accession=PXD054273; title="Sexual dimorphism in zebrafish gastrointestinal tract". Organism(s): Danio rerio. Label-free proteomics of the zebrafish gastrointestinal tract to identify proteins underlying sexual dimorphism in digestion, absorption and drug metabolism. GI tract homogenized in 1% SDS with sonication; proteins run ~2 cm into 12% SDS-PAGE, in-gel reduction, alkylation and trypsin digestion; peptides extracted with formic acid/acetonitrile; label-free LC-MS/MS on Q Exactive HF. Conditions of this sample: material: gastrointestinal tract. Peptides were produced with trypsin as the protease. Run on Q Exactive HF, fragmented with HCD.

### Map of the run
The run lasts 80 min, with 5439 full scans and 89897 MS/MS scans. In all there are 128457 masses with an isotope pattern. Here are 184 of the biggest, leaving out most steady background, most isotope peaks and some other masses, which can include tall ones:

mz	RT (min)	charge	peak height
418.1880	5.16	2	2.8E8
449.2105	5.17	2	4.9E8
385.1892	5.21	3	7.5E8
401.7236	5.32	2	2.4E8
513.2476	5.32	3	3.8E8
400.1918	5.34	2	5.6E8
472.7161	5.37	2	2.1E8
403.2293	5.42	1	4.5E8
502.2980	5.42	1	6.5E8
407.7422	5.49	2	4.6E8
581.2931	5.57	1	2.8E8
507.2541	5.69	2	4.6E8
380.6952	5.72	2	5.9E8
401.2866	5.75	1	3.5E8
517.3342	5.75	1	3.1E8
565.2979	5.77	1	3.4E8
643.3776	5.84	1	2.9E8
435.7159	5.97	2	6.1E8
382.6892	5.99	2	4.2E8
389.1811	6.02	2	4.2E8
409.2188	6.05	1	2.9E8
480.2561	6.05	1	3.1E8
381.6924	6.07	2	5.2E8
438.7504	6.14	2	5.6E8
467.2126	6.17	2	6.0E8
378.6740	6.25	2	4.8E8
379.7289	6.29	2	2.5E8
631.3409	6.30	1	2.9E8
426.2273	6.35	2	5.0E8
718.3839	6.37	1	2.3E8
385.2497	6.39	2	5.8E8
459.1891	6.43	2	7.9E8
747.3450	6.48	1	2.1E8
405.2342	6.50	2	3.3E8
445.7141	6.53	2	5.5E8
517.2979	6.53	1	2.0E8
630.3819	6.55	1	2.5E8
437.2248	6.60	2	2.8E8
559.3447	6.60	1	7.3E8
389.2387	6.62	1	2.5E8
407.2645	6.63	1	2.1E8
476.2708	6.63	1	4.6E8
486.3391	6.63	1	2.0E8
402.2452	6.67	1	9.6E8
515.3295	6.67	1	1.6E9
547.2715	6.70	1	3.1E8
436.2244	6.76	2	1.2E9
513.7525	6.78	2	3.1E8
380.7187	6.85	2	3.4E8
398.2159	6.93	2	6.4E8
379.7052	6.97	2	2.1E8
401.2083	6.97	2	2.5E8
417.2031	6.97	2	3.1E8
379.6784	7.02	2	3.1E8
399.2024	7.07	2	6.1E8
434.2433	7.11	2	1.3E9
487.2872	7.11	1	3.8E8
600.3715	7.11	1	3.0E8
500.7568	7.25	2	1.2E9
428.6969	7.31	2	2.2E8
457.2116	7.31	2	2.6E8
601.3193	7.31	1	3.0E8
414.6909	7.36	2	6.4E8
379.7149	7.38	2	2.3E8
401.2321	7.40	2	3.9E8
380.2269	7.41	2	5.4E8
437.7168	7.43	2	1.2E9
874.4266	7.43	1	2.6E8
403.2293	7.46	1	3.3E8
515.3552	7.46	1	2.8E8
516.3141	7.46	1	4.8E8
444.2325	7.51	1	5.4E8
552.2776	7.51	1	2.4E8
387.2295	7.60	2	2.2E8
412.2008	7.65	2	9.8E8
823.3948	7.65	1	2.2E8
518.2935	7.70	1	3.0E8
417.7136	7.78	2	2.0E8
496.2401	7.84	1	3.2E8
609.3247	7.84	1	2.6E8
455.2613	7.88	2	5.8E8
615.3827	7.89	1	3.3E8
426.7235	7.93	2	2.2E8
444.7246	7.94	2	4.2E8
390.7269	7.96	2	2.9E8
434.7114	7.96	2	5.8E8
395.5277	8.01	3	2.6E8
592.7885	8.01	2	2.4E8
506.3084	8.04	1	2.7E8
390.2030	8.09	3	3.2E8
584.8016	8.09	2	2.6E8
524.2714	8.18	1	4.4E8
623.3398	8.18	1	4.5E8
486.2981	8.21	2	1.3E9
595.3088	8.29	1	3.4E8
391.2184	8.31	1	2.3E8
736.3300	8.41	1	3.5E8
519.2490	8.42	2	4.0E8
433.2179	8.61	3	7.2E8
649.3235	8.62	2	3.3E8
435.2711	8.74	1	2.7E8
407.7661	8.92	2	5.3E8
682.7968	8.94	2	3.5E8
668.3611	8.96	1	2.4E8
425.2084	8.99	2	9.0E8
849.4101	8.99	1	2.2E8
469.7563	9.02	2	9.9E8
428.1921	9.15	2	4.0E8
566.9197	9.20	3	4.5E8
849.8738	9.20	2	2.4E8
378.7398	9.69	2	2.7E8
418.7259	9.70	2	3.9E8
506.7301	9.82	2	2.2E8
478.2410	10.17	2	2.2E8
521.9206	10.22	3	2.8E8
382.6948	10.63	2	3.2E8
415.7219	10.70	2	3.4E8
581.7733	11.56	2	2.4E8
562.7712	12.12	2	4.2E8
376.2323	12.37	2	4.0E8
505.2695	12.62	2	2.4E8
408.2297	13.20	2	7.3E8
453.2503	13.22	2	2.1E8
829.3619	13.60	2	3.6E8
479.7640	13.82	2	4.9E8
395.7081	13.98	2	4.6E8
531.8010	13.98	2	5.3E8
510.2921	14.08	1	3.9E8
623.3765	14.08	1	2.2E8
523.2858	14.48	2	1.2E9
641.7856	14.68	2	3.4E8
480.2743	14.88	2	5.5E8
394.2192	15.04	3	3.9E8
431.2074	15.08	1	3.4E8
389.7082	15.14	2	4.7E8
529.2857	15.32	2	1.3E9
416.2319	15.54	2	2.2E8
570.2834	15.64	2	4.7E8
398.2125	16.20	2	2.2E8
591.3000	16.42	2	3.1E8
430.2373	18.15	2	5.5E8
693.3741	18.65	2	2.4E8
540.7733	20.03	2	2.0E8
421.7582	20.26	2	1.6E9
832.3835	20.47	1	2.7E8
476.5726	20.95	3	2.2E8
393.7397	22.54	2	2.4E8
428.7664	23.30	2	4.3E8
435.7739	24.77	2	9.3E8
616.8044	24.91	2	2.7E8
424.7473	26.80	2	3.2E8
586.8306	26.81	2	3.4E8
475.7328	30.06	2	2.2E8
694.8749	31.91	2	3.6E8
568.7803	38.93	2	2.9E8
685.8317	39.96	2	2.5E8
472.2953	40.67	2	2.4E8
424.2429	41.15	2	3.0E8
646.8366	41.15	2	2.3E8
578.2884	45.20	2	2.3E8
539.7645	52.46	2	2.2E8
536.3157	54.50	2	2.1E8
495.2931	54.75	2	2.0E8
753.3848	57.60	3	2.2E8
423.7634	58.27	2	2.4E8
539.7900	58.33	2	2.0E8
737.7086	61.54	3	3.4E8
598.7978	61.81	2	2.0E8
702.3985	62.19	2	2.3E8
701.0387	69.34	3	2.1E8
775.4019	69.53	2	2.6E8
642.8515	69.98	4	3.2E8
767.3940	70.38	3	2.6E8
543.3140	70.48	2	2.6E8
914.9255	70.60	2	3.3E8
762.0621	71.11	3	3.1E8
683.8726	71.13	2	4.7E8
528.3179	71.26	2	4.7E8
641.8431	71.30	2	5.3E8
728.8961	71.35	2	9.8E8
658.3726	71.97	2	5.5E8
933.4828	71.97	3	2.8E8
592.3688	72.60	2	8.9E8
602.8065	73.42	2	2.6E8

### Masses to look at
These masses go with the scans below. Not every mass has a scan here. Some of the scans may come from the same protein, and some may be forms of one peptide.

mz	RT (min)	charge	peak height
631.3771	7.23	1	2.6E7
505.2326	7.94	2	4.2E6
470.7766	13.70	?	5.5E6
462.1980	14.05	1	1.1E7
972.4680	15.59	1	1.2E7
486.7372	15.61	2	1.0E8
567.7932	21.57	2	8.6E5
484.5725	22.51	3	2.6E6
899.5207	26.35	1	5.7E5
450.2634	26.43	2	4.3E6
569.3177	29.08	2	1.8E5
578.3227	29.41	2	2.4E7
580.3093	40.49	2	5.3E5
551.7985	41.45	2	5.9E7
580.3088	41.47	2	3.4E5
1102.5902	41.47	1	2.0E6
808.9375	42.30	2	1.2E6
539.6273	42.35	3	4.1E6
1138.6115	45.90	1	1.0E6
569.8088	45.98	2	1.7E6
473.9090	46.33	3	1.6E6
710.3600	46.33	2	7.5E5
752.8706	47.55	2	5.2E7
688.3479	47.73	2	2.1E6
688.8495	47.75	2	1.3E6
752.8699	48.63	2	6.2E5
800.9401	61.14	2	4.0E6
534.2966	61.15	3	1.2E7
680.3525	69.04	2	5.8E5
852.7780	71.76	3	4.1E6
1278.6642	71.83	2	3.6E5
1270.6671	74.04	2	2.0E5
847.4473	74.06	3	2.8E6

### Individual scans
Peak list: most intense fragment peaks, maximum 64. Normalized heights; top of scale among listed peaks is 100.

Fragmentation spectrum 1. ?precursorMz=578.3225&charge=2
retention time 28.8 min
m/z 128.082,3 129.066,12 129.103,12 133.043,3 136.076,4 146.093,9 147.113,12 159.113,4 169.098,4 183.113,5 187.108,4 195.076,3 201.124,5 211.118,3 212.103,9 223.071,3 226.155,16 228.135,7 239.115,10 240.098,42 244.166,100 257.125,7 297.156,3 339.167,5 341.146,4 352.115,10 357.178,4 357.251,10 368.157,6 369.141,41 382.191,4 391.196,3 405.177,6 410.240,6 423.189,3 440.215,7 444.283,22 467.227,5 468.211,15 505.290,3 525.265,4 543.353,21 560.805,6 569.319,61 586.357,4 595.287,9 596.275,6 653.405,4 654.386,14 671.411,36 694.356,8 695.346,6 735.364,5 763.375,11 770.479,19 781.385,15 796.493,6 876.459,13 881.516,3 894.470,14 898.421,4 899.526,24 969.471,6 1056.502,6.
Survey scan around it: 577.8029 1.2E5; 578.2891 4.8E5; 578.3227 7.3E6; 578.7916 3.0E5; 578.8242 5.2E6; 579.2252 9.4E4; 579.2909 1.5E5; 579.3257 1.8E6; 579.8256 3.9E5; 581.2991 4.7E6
Annotated peaks:
147.11	y1
244.17	y2
357.25	y3
444.28	y4
543.35	y5
671.41	y6
770.48	y7
899.53	y8
257.13	b2
129.10	y1-H2O
226.16	y2-H2O
653.41	y6-H2O
654.39	y6-NH3
881.52	y8-H2O
505.29	y9-H2O²⁺
239.12	b2-H2O
240.10	b2-NH3
368.16	b3-H2O
369.14	b3-NH3
467.23	b4-H2O
468.21	b4-NH3
595.29	b5-H2O
596.28	b5-NH3
694.36	b6-H2O
781.39	b7-H2O
894.47	b8-H2O
569.32	prec-H2O²⁺
159.11	internal-VS-CO
169.10	internal-VS-H2O
183.11	internal-SL-H2O
187.11	internal-VS
201.12	internal-SL
228.14	internal-VQ
339.17	internal-QEV-H2O
357.18	internal-QEV
Hits:
* QQEVQVSLPK [0.99]

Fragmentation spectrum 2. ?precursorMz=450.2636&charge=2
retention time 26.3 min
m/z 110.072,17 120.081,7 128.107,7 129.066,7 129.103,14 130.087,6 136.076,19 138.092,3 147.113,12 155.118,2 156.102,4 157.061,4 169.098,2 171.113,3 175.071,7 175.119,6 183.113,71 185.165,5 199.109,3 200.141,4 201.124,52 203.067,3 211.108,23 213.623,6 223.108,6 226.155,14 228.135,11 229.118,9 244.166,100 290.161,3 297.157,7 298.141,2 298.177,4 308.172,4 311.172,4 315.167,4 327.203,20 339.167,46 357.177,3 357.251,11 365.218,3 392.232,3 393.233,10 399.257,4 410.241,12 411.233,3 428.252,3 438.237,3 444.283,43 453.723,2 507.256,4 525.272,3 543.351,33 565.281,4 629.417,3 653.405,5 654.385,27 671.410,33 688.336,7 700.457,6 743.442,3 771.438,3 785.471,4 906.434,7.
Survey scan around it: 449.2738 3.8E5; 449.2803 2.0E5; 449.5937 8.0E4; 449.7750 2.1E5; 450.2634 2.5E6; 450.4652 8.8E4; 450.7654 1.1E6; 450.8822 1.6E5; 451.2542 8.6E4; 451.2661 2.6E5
Compared with scan 1, this peptide measures about 256.12 Da lighter. The peaks in common include that scan's y1, y2, y3, y4, y5 and y6.
Annotated peaks:
147.11	y1
244.17	y2
357.25	y3
444.28	y4
543.35	y5
671.41	y6
229.12	b2
357.18	b3
129.10	y1-H2O
130.09	y1-NH3
226.16	y2-H2O
653.41	y6-H2O
654.39	y6-NH3
327.20	y6-H2O²⁺
211.11	b2-H2O
339.17	b3-H2O
438.24	b4-H2O
525.27	b5-H2O
201.12	a2
200.14	internal-VQ-CO
228.14	internal-VQ
297.16	internal-QVS-H2O
298.18	internal-SLP
315.17	internal-QVS
428.25	internal-QVSL
Hits:
* EVQVSLPK [0.99]

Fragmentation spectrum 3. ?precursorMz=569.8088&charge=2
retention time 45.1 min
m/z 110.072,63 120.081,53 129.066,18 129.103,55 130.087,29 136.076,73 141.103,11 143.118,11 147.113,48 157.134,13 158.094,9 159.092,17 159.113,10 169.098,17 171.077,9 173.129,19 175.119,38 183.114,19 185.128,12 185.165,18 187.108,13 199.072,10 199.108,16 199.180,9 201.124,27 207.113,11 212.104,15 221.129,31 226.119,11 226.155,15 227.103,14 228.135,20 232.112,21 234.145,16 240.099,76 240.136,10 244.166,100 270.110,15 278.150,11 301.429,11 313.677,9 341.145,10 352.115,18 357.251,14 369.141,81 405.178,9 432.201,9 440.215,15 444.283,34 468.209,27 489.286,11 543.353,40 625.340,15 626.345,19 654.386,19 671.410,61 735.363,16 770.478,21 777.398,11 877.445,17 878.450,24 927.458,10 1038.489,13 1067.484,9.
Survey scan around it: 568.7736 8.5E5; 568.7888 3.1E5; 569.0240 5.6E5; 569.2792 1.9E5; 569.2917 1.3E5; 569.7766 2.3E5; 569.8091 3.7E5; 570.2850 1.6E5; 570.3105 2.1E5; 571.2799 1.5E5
Compared with scan 1, the neutral mass is about 17.03 Da lighter. Shared peaks include that scan's y1, y2, y3, y4, y5, y6 and y7. Moved by the same mass: that scan's b2 to 240.10.
Annotated peaks:
147.11	y1
244.17	y2
357.25	y3
444.28	y4
543.35	y5
671.41	y6
770.48	y7
240.10	b2
369.14	b3
468.21	b4
129.10	y1-H2O
130.09	y1-NH3
226.16	y2-H2O
654.39	y6-NH3
352.12	b3-NH3
877.45	b8-H2O
212.10	a2
341.15	a3
440.22	a4
159.11	internal-VS-CO
169.10	internal-VS-H2O
173.13	internal-SL-CO
183.11	internal-SL-H2O
187.11	internal-VS
201.12	internal-SL
228.14	internal-VQ
Hits:
* [Gln->pyro-Glu]-QQEVQVSLPK [0.99]

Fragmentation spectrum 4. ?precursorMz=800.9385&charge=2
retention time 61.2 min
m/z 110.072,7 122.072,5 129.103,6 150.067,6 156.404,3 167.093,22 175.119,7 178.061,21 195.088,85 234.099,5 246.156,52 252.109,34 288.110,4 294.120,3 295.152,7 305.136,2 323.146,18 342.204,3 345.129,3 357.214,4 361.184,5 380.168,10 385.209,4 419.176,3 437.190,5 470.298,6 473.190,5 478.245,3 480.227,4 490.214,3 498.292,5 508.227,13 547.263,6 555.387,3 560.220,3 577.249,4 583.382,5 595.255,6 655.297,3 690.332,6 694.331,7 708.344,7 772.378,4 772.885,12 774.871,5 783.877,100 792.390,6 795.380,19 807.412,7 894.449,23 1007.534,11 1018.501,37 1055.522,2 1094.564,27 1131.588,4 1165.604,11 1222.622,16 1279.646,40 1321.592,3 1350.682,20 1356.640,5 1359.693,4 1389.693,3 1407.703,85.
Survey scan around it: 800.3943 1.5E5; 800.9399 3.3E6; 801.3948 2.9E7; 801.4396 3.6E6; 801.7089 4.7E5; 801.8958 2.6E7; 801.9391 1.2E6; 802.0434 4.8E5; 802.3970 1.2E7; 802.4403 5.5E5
Annotated peaks:
175.12	y1
478.25	y4
1018.50	y10
1131.59	y11
1359.69	y13
357.21	b3
470.30	b4
583.38	b5
555.39	a5
Hits:
* IKDLLPSGAIDAMTR [0.90]
Further peaks fit a co-eluting peptide: GHGAGGASIVTFWDAR (2+), giving b2 195.09, y2 246.16, b3 252.11, b4 323.15, y3 361.18, b5 380.17, b6 437.19, b7 508.23, y4 547.26, y5 694.33, b9 708.34, y6 795.38, b10 807.41, y7 894.45, y8 1007.53, b12 1055.52, y9 1094.56, y10 1165.60, y11 1222.62, y12 1279.65, y13 1350.68, b14 1356.64, y14 1407.70

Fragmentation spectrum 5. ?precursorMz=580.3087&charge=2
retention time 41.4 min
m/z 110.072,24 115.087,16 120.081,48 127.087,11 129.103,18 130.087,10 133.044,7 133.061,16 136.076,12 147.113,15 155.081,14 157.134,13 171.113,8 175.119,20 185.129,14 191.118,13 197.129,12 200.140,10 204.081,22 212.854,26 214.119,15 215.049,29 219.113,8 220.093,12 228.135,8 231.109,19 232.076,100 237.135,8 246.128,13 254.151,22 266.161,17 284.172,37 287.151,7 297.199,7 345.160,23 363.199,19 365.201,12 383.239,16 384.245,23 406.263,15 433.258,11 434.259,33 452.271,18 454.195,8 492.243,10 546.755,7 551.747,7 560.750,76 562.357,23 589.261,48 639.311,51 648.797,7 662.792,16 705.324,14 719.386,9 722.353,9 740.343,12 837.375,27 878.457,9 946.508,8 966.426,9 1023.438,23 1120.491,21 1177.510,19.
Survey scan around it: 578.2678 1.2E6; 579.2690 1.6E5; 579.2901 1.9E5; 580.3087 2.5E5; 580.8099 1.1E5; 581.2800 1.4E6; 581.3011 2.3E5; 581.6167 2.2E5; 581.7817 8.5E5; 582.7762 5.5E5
Annotated peaks: nothing assigned
Hits: no peptide assigned

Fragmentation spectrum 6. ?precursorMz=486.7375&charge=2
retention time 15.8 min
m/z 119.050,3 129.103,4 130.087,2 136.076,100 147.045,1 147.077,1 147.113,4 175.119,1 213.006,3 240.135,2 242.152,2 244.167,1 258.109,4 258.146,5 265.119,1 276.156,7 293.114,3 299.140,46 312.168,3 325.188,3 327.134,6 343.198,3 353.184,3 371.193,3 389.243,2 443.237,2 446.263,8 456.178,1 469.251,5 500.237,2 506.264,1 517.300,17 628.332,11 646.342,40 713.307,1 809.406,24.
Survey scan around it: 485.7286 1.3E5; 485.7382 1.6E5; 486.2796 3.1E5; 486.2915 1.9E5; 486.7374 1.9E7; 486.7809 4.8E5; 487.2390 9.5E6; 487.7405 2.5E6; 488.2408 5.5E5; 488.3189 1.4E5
Annotated peaks:
147.11	y1
276.16	y2
389.24	y3
446.26	y4
517.30	y5
646.34	y6
809.41	y7
327.13	b2
456.18	b3
129.10	y1-H2O
130.09	y1-NH3
258.15	y2-H2O
628.33	y6-H2O
299.14	a2
242.15	internal-AGL
258.11	internal-EAG
265.12	internal-YE-CO
293.11	internal-YE
371.19	internal-EAGL
136.08	Imm-Y
Hits:
* YYEAGLEK [0.99]

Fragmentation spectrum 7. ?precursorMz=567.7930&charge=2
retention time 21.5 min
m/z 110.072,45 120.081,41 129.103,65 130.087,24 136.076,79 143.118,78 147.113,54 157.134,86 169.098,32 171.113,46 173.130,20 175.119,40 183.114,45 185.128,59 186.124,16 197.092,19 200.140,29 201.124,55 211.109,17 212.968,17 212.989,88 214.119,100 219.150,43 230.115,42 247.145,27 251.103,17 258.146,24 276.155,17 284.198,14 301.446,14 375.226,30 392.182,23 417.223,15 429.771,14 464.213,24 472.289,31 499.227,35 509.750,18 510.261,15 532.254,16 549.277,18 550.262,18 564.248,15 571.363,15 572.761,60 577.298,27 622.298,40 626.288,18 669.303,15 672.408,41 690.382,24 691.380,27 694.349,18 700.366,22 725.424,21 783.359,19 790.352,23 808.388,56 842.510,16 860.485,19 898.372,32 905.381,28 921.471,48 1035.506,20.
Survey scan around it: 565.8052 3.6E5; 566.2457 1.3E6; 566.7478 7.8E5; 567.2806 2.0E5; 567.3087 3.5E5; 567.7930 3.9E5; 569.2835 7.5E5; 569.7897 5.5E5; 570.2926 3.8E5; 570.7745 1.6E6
Annotated peaks:
147.11	y1
276.16	y2
375.23	y3
694.35	y5
808.39	y6
921.47	y7
1035.51	y8
214.12	b2
129.10	y1-H2O
130.09	y1-NH3
258.15	y2-H2O
509.75	y8-NH3²⁺
197.09	b2-NH3
186.12	a2
Hits:
* VNINTW[Dioxidation]VEK [0.85]

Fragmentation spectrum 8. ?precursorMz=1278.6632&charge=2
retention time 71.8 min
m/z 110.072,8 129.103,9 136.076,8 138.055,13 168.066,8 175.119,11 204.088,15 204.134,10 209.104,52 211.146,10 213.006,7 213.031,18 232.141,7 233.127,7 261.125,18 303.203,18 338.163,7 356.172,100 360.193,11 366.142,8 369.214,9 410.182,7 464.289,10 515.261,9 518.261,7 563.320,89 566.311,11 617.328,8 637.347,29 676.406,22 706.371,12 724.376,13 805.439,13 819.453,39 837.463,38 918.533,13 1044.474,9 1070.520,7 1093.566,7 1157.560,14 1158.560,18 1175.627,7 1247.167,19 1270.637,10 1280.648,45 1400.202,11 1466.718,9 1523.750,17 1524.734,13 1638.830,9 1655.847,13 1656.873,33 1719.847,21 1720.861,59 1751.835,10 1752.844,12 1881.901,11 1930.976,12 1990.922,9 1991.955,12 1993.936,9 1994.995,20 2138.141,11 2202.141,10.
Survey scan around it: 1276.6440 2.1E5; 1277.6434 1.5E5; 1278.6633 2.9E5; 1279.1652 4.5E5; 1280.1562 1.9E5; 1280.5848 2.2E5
Annotated peaks:
204.13	y2
303.20	y3
563.32	y5
676.41	y6
805.44	y7
918.53	y8
209.10	b2
356.17	b3
566.31	b5
637.35	b6
724.38	b7
837.46	b8
129.10	y1-H2O
338.16	b3-H2O
706.37	b7-H2O
819.45	b8-H2O
211.15	internal-PL
233.13	internal-PY-CO
261.13	internal-PY
360.19	internal-PYV
369.21	internal-PLAS
110.07	Imm-H
136.08	Imm-Y
Hits:
* AHFPLASIPEM[Oxidation]NSQVLELPYVGK [0.99]

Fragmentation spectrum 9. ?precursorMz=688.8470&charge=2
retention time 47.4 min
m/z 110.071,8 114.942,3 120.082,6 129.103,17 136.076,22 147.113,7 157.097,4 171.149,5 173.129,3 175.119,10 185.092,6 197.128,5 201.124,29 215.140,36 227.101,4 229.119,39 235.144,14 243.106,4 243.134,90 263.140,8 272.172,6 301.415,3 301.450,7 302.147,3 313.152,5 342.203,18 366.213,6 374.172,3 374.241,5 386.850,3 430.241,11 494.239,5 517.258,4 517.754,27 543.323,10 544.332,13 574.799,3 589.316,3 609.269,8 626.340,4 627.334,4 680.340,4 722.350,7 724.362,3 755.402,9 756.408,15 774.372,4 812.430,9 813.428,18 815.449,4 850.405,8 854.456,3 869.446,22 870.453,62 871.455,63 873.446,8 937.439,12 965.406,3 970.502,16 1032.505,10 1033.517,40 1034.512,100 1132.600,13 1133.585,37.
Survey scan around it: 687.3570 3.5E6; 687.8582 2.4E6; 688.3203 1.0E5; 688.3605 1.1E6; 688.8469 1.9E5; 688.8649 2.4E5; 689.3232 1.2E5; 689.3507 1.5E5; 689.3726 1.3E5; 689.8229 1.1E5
Annotated peaks:
175.12	y1
494.24	y4
609.27	y5
722.35	y6
850.41	y8
937.44	y9
517.75	y10²⁺
229.12	b2
342.20	b3
430.24	y4-CH4SO
873.45	y9-CH4SO
970.50	y10-CH4SO
201.12	a2
313.15	internal-PSGA
Hits:
* DLLPSGAIDAM[Oxidation]TR via the M+1 peak [0.99]

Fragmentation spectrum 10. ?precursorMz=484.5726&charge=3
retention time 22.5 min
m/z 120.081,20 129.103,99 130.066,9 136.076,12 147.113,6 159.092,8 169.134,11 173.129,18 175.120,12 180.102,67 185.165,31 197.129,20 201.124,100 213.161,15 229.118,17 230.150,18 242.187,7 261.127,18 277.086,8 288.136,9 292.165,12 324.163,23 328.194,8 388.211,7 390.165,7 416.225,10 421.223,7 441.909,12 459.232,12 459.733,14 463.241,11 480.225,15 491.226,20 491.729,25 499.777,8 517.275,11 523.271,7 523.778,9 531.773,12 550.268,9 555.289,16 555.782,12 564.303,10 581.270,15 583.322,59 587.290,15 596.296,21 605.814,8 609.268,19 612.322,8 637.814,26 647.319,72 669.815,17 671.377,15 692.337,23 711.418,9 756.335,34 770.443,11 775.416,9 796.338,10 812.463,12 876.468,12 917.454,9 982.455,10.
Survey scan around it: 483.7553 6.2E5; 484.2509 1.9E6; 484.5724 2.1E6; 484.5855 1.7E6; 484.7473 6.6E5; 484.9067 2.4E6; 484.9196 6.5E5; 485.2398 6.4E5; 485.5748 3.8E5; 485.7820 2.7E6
Annotated peaks:
175.12	y1
421.22	y3
550.27	y4
647.32	y5
324.16	y5²⁺
775.42	y6
388.21	y6²⁺
876.47	y7
531.77	y8²⁺
596.30	y9²⁺
669.82	y10²⁺
261.13	b2
390.17	b3
583.32	y5-CH4SO
292.17	y5-CH4SO²⁺
711.42	y6-CH4SO
812.46	y7-CH4SO
499.78	y8-CH4SO²⁺
587.29	y9-H2O²⁺
637.81	y10-CH4SO²⁺
197.13	b2-CH4SO
463.24	prec-CH4SO³⁺
159.09	Imm-W
Hits:
* LM[Oxidation]EWTKPEVM[Oxidation]R [0.99]

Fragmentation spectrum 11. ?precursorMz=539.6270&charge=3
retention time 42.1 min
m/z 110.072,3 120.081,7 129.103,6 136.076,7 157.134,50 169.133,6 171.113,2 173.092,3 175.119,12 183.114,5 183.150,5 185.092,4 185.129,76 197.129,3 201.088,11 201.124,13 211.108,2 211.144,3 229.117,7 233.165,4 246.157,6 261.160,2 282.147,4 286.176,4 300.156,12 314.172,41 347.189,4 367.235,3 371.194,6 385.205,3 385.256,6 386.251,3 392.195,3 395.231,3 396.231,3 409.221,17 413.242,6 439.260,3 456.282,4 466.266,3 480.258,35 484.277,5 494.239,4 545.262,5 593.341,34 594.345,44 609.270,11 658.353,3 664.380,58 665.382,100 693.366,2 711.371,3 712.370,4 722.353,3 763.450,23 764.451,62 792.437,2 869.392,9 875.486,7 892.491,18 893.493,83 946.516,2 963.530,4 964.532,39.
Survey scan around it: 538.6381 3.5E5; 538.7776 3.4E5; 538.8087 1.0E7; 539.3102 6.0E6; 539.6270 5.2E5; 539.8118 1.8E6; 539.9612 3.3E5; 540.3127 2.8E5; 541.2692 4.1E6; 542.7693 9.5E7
Annotated peaks:
175.12	y1
494.24	y4
609.27	y5
722.35	y6
658.35	y6-CH4SO
439.26	b9-H2O²⁺
Hits:
* IKDLLPSGAIDAM[Oxidation]TR [0.90]
Further peaks fit a co-eluting peptide: LAEVALAYAR (2+), giving b2 185.13, y2 246.16, b3 314.17, y3 409.22, b4 413.24, y4 480.26, b5 484.28, y5 593.34, y6 664.38, y7 763.45, y8 892.49, y9 963.53

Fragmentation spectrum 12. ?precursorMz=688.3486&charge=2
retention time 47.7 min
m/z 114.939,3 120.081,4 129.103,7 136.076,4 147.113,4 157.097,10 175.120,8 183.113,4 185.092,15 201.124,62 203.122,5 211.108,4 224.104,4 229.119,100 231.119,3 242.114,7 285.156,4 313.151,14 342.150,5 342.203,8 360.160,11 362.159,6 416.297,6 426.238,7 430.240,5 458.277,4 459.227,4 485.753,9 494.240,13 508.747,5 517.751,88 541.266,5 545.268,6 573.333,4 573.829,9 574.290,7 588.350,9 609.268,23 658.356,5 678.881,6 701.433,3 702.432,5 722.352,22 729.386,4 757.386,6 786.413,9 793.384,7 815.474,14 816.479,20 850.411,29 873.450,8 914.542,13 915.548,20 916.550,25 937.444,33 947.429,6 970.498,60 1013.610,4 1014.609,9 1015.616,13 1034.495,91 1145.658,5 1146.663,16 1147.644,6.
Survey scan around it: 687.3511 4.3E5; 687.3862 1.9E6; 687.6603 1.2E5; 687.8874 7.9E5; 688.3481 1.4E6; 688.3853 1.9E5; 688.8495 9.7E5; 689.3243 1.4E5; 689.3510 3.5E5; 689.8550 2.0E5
Against scan 11, the neutral mass is about 241.18 Da lighter. Recurring here: that scan's y1, y4, y5 and y6.
Annotated peaks:
175.12	y1
494.24	y4
609.27	y5
722.35	y6
793.38	y7
850.41	y8
937.44	y9
1034.50	y10
517.75	y10²⁺
574.29	y11²⁺
229.12	b2
342.20	b3
430.24	y4-CH4SO
545.27	y5-CH4SO
658.36	y6-CH4SO
729.39	y7-CH4SO
786.41	y8-CH4SO
873.45	y9-CH4SO
970.50	y10-CH4SO
485.75	y10-CH4SO²⁺
508.75	y10-H2O²⁺
211.11	b2-H2O
201.12	a2
157.10	internal-PS-CO
185.09	internal-PS
224.10	internal-PSG-H2O
242.11	internal-PSG
313.15	internal-PSGA
426.24	internal-PSGAI
541.27	internal-PSGAID
Hits:
* DLLPSGAIDAM[Oxidation]TR [0.99]
Further peaks fit a co-eluting peptide: EVMVVNIGDKLR (2+), giving b3 360.16, y3 416.30, b4 459.23, y5 588.35, y6 701.43, y7 815.47, y8 914.54, y9 1013.61

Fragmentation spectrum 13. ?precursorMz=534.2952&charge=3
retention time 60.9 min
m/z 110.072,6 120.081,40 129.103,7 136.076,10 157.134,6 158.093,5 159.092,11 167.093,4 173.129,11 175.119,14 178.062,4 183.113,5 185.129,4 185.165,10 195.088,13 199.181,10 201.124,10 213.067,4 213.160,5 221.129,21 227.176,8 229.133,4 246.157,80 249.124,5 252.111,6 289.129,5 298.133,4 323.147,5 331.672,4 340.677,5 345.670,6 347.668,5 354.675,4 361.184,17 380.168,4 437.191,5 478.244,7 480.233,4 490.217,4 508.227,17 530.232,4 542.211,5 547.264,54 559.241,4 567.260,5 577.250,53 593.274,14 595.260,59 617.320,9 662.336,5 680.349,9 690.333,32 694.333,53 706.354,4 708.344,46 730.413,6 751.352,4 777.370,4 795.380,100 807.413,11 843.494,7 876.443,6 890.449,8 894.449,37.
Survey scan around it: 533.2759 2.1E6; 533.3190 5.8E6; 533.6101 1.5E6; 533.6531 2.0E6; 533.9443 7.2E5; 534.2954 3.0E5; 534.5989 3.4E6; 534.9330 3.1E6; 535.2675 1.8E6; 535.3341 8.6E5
Compared with scan 11, this peptide measures about 16.00 Da lighter. Recurring here: scan 11's y1. Moved by the same mass: scan 11's y4 to 478.24, y5 to 593.27, y6 to 706.35.
Annotated peaks:
175.12	y1
478.24	y4
593.27	y5
706.35	y6
680.35	y13²⁺
158.09	y1-NH3
Hits:
* IKDLLPSGAIDAMTR [0.90]
Further peaks fit a co-eluting peptide: GHGAGGASIVTFWDAR (3+), giving b2 195.09, y2 246.16, b3 252.11, b4 323.15, y3 361.18, b5 380.17, b6 437.19, b7 508.23, y4 547.26, b8 595.26, y5 694.33, b9 708.34, y6 795.38, b10 807.41, y7 894.45

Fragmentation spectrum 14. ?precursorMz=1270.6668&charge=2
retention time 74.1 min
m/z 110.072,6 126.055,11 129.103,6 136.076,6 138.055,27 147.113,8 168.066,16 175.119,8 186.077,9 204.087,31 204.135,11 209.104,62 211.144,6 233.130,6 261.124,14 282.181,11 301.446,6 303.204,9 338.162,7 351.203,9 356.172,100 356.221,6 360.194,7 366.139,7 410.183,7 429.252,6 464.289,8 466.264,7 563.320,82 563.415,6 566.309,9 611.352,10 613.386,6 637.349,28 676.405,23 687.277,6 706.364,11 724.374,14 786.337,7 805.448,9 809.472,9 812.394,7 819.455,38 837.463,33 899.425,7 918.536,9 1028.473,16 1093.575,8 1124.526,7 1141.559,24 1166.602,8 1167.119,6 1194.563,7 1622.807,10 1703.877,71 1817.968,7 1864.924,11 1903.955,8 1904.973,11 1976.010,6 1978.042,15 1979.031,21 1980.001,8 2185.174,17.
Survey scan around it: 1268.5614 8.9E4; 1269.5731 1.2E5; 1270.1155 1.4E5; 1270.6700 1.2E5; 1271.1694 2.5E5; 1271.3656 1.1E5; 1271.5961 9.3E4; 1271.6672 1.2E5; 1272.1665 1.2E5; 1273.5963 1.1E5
Compared with scan 8, this peptide measures about 15.99 Da lighter. The peaks in common include that scan's b7, b8, y2, y3, y5, y6, y7 and y8.
Annotated peaks:
147.11	y1
204.14	y2
303.20	y3
466.26	y4
563.32	y5
676.41	y6
805.45	y7
918.54	y8
1703.88	y15
2185.17	y20
1166.60	y21²⁺
209.10	b2
356.17	b3
566.31	b5
637.35	b6
724.37	b7
837.46	b8
1622.81	b15
1864.92	b17
1978.04	b18
129.10	y1-H2O
338.16	b3-H2O
706.36	b7-H2O
819.46	b8-H2O
809.47	a8
211.14	internal-PL
233.13	internal-PY-CO
261.12	internal-PY
282.18	internal-PLA
356.22	internal-LEL
360.19	internal-PYV
429.25	internal-FPLA
687.28	internal-PEMNSQ
110.07	Imm-H
136.08	Imm-Y
1979.03	b18+i
Hits:
* AHFPLASIPEMNSQVLELPYVGK [0.99]

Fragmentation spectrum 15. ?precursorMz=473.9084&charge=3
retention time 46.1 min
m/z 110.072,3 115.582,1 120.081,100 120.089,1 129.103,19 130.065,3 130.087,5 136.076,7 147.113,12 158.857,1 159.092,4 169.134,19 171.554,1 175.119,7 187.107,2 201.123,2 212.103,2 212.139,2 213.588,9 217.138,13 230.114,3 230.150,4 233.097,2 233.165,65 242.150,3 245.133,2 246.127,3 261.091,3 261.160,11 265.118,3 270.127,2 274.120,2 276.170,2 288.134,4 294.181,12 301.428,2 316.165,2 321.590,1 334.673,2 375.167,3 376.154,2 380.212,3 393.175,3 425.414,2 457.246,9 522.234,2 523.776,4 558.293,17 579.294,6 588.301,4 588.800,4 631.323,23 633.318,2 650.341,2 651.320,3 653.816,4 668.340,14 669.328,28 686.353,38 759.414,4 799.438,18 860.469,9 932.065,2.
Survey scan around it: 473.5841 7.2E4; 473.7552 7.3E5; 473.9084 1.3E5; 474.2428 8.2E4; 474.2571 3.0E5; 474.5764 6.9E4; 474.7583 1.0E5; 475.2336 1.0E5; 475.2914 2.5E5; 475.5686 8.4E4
Annotated peaks:
175.12	y1
631.32	y5
316.17	y5²⁺
759.41	y6
380.21	y6²⁺
860.47	y7
523.78	y8²⁺
588.30	y9²⁺
653.82	y10²⁺
245.13	b2
579.29	y9-H2O²⁺
217.14	a2
159.09	Imm-W
588.80	y9²⁺+i
Hits:
* LMEWTKPEVMR [0.99]

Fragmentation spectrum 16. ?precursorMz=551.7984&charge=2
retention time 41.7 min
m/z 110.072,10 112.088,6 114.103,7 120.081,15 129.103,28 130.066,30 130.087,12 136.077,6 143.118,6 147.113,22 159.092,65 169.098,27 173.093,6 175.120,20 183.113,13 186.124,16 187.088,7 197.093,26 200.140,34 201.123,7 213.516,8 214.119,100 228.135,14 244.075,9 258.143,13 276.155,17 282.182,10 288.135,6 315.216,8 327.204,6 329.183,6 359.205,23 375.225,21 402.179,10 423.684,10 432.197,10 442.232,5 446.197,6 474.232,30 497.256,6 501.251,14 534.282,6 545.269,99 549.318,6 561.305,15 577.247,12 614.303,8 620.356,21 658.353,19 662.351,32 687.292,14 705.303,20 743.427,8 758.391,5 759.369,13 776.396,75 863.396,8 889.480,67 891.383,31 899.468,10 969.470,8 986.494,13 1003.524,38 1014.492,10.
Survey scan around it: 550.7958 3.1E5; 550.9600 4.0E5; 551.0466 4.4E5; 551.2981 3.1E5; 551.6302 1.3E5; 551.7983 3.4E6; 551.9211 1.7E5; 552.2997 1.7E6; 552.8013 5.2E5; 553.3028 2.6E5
Compared with scan 7, the neutral mass is about 31.99 Da lighter. Recurring here: that scan's b2, y1, y2 and y3. Shifted by that mass: scan 7's y5 to 662.35, y6 to 776.40, y7 to 889.48, y8 to 1003.52.
Annotated peaks:
147.11	y1
276.16	y2
375.23	y3
561.31	y4
662.35	y5
776.40	y6
889.48	y7
1003.52	y8
214.12	b2
327.20	b3
129.10	y1-H2O
130.09	y1-NH3
258.14	y2-H2O
758.39	y6-H2O
759.37	y6-NH3
986.49	y8-NH3
197.09	b2-NH3
186.12	a2
200.14	internal-NI-CO
228.14	internal-NI
288.14	internal-TW
329.18	internal-INT
402.18	internal-NTW
159.09	Imm-W
Hits:
* VNINTWVEK [0.99]

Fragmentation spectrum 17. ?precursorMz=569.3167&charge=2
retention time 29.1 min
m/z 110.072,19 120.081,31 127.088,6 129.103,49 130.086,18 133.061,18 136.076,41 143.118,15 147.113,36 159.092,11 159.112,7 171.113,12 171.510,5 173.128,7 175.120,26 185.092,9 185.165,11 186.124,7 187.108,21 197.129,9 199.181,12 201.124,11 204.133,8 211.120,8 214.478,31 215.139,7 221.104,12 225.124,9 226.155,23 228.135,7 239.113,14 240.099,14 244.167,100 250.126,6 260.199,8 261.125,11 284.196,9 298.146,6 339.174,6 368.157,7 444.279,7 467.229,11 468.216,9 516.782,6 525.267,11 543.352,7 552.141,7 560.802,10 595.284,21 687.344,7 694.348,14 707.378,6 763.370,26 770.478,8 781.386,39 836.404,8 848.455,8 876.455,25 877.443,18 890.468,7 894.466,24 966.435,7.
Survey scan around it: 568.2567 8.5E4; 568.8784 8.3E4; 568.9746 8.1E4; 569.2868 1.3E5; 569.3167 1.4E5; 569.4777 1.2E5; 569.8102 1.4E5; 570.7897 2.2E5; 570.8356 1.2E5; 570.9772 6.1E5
Compared with scan 1, the neutral mass is about 18.01 Da lighter. The peaks in common include that scan's y1, y2, y4, y5 and y7.
Annotated peaks:
147.11	y1
244.17	y2
444.28	y4
543.35	y5
770.48	y7
368.16	b3
467.23	b4
595.28	b5
694.35	b6
781.39	b7
894.47	b8
129.10	y1-H2O
130.09	y1-NH3
226.16	y2-H2O
239.11	b2-H2O
240.10	b2-NH3
763.37	b7-H2O
876.46	b8-H2O
877.44	b8-NH3
560.80	prec-NH3²⁺
159.11	internal-VS-CO
173.13	internal-SL-CO
187.11	internal-VS
201.12	internal-SL
228.14	internal-VQ
Hits:
* QQE[Dehydrated]VQVSLPK [0.85]

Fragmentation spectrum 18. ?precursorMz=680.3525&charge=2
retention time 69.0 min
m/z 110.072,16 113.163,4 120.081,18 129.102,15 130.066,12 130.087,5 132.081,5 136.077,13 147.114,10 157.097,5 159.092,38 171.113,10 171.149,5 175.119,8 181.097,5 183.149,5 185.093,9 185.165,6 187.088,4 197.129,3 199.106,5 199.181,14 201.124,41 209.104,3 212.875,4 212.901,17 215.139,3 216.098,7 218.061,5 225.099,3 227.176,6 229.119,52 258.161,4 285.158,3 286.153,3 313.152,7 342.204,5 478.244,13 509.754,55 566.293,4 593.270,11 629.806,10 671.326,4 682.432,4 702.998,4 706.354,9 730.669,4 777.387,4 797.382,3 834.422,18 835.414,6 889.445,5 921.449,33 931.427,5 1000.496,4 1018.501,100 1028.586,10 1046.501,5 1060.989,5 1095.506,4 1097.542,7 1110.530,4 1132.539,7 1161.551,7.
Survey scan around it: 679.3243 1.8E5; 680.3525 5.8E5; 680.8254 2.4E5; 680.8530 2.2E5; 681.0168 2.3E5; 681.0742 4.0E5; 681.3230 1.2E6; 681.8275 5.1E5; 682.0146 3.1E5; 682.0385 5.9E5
Compared with scan 12, the neutral mass is about 15.99 Da lighter. The peaks in common include scan 12's b2, b3 and y1. Moved by the same mass: that scan's y4 to 478.24, y5 to 593.27, y6 to 706.35, y7 to 777.39, y8 to 834.42.
Annotated peaks:
175.12	y1
478.24	y4
593.27	y5
706.35	y6
777.39	y7
834.42	y8
921.45	y9
1018.50	y10
509.75	y10²⁺
566.29	y11²⁺
229.12	b2
342.20	b3
258.16	y2-H2O
1000.50	y10-H2O
201.12	a2
157.10	internal-PS-CO
185.09	internal-PS
199.18	internal-LL-CO
216.10	internal-SGA
227.18	internal-LL
313.15	internal-PSGA
Hits:
* DLLPSGAIDAMTR [0.99]

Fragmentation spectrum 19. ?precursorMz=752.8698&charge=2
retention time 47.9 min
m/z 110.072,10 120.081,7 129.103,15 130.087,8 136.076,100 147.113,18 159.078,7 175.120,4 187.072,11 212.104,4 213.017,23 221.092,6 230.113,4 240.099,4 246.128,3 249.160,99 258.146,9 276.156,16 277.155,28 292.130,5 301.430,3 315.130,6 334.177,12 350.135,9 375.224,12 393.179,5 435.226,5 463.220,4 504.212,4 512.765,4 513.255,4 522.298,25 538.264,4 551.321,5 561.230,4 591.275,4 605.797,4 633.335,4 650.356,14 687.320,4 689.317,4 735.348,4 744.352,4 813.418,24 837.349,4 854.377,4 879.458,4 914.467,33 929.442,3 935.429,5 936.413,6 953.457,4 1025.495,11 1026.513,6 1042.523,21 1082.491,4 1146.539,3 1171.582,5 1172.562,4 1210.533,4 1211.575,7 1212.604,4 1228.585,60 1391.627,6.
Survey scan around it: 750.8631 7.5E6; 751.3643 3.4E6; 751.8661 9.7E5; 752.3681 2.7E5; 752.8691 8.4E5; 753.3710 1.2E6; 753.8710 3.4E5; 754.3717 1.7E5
Annotated peaks:
147.11	y1
276.16	y2
375.22	y3
522.30	y4
650.36	y5
813.42	y6
914.47	y7
1042.52	y8
1228.59	y10
277.16	b2
334.18	b3
463.22	b4
591.28	b5
129.10	y1-H2O
130.09	y1-NH3
258.15	y2-H2O
1025.50	y8-NH3
512.77	y8-H2O²⁺
513.26	y8-NH3²⁺
605.80	y10-H2O²⁺
687.32	y11-H2O²⁺
1211.58	b10-H2O
249.16	a2
435.23	a4
744.35	prec-NH3²⁺
159.08	internal-GE-CO
187.07	internal-GE
212.10	internal-QT-H2O
221.09	internal-YG
230.11	internal-QT
292.13	internal-YQ
315.13	internal-GEQ
350.14	internal-YGE
393.18	internal-QTY
538.26	internal-YQFV
120.08	Imm-F
136.08	Imm-Y
Hits:
* LYGEQTYQFVEK [0.99]

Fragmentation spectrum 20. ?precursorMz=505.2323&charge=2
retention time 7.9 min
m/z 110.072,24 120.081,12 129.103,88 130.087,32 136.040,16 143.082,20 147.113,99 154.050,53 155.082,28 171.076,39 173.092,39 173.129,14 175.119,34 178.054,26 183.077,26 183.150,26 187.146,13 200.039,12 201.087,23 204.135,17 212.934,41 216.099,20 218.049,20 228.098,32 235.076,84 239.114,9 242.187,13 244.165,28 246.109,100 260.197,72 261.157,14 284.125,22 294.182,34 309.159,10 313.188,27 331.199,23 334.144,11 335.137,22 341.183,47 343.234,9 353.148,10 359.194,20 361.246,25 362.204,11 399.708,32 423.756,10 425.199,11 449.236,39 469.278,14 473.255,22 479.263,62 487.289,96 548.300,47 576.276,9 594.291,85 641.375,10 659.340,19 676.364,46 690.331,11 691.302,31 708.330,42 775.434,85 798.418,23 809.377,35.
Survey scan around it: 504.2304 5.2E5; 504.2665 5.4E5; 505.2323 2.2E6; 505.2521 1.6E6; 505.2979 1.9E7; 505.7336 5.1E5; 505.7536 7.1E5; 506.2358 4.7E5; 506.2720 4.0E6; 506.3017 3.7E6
Annotated peaks:
147.11	y1
294.18	y2
479.26	y4
594.29	y5
708.33	y6
809.38	y7
201.09	b2
129.10	y1-H2O
130.09	y1-NH3
576.28	y5-H2O
690.33	y6-H2O
691.30	y6-NH3
183.08	b2-H2O
284.13	b3-H2O
173.09	a2
120.08	Imm-F
Hits:
* EATNDGQFK [0.99]

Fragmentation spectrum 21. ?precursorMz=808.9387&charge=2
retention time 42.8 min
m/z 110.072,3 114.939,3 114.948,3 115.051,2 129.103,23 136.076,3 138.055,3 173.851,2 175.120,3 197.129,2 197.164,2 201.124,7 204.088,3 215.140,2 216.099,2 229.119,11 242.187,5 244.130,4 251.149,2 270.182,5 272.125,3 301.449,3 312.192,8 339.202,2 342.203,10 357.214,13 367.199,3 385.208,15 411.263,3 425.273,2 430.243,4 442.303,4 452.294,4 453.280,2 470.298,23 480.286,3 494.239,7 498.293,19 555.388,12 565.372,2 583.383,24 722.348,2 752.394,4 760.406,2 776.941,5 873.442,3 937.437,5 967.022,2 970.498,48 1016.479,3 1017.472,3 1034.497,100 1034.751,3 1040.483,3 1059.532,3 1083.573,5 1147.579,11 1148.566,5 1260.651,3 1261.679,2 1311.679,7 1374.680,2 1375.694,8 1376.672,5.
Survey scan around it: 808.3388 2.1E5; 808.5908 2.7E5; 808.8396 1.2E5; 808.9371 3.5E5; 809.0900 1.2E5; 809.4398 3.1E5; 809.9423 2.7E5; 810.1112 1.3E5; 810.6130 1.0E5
The same neutral mass as scan 11, at another charge. Shared peaks include that scan's y1, y4 and y6.
Annotated peaks:
175.12	y1
494.24	y4
722.35	y6
937.44	y9
1034.50	y10
1147.58	y11
1260.65	y12
1375.69	y13
752.39	y14²⁺
242.19	b2
357.21	b3
470.30	b4
583.38	b5
430.24	y4-CH4SO
873.44	y9-CH4SO
970.50	y10-CH4SO
1016.48	y10-H2O
1017.47	y10-NH3
339.20	b3-H2O
452.29	b4-H2O
565.37	b5-H2O
442.30	a4
555.39	a5
776.94	prec-CH4SO²⁺
201.12	internal-DL-CO
216.10	internal-SGA
229.12	internal-DL
244.13	internal-KD
342.20	internal-DLL
411.26	internal-LLPS
Hits:
* IKDLLPSGAIDAM[Oxidation]TR [0.99]

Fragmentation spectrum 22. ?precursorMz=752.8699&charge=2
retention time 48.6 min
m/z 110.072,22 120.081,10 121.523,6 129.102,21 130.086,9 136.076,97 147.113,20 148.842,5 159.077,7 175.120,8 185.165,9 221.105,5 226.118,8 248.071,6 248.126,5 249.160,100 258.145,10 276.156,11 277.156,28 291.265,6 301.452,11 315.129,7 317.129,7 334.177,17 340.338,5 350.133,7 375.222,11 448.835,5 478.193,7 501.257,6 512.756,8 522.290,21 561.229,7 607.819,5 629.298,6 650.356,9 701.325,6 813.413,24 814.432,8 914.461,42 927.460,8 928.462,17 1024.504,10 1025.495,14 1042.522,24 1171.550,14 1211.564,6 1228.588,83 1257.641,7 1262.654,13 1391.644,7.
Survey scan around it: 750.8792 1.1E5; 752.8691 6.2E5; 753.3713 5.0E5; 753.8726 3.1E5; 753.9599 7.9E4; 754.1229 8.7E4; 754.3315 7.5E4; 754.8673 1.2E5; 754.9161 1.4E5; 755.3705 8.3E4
The same precursor as scan 19. Shared peaks include scan 19's y2, y3, y4, y5, y6, y7, y8 and y10.
Annotated peaks:
147.11	y1
276.16	y2
375.22	y3
522.29	y4
650.36	y5
813.41	y6
914.46	y7
1042.52	y8
1171.55	y9
1228.59	y10
1391.64	y11
277.16	b2
334.18	b3
129.10	y1-H2O
130.09	y1-NH3
258.15	y2-H2O
1024.50	y8-H2O
1025.50	y8-NH3
512.76	y8-H2O²⁺
1211.56	b10-H2O
249.16	a2
315.13	internal-GEQ
350.13	internal-YGE
478.19	internal-YGEQ
120.08	Imm-F
136.08	Imm-Y
Hits:
* LYGEQTYQFVEK [0.99]

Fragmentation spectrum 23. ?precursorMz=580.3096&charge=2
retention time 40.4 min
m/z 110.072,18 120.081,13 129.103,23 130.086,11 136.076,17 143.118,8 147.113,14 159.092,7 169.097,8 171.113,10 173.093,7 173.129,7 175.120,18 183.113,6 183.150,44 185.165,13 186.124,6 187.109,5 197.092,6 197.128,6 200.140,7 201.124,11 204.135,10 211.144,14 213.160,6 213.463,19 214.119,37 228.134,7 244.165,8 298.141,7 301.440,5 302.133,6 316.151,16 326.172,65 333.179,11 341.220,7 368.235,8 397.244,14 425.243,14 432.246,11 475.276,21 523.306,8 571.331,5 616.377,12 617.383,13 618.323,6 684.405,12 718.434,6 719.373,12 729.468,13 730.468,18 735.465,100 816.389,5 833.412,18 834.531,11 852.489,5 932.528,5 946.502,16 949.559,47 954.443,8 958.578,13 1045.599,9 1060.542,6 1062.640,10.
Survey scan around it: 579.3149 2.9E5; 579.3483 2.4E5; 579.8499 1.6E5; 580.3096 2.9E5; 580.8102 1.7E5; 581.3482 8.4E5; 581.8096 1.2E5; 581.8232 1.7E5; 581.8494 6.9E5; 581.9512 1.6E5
Compared with scan 16, the neutral mass is about 57.02 Da heavier. Shared peaks include scan 16's b2 and y1. Shifted by that mass: scan 16's y2 to 333.18, y3 to 432.25, y4 to 618.32, y5 to 719.37, y6 to 833.41.
Annotated peaks:
147.11	y1
333.18	y2
432.25	y3
618.32	y4
719.37	y5
833.41	y6
946.50	y7
1060.54	y8
214.12	b2
129.10	y1-H2O
130.09	y1-NH3
316.15	y2-NH3
816.39	y6-NH3
197.09	b2-NH3
186.12	a2
159.09	Imm-W
Hits:
* VNINTWVE[Carbamidomethyl]K [0.70]

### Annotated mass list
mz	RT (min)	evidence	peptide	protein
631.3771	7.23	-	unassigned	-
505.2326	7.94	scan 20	EATNDGQFK	serpinb14
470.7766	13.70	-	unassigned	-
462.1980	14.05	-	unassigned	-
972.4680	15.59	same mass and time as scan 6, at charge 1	YYEAGLEK	serpinb14
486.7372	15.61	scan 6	YYEAGLEK	serpinb14
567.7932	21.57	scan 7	VNINTW[Dioxidation]VEK	serpinb14
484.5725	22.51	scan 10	LM[Oxidation]EWTKPEVM[Oxidation]R	serpinb14
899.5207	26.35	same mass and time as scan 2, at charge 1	EVQVSLPK	serpinb14
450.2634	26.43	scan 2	EVQVSLPK	serpinb14
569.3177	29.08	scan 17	QQE[Dehydrated]VQVSLPK	serpinb14
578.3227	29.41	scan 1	QQEVQVSLPK	serpinb14
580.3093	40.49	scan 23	VNINTWVE[Carbamidomethyl]K (uncertain)	serpinb14, if the peptide is right
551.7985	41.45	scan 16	VNINTWVEK	serpinb14
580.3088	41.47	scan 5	unassigned	-
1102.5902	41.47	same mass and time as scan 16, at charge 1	VNINTWVEK	serpinb14
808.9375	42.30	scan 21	IKDLLPSGAIDAM[Oxidation]TR	serpinb14
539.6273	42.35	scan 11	IKDLLPSGAIDAM[Oxidation]TR	serpinb14
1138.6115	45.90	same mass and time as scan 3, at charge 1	[Gln->pyro-Glu]-QQEVQVSLPK	serpinb14
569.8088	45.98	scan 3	[Gln->pyro-Glu]-QQEVQVSLPK	serpinb14
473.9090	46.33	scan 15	LMEWTKPEVMR	serpinb14
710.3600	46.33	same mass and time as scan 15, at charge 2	LMEWTKPEVMR	serpinb14
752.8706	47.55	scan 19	LYGEQTYQFVEK	serpinb14
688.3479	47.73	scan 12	DLLPSGAIDAM[Oxidation]TR	serpinb14
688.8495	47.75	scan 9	DLLPSGAIDAM[Oxidation]TR via the M+1 peak	serpinb14
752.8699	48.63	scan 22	LYGEQTYQFVEK	serpinb14
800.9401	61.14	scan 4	IKDLLPSGAIDAMTR	serpinb14
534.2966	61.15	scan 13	IKDLLPSGAIDAMTR	serpinb14
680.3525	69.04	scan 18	DLLPSGAIDAMTR	serpinb14
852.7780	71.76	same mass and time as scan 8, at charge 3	AHFPLASIPEM[Oxidation]NSQVLELPYVGK	serpinb14
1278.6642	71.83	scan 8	AHFPLASIPEM[Oxidation]NSQVLELPYVGK	serpinb14
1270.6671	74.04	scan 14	AHFPLASIPEMNSQVLELPYVGK	serpinb14
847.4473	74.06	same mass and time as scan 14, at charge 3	AHFPLASIPEMNSQVLELPYVGK	serpinb14

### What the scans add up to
- Scans 1, 2, 3, 4, 6, 7, 8, 9, 10, 11, 12, 13, 14, 15, 16, 17, 18, 19, 20, 21 and 22: 10 peptides of Serpin B6 (serpinb14, E7EXC4). These scans cover residues 150-161, 169-176, 188-196, 202-216, 236-244, 260-282 and 313-333 of its 437 residues. Scan 23 may belong here too.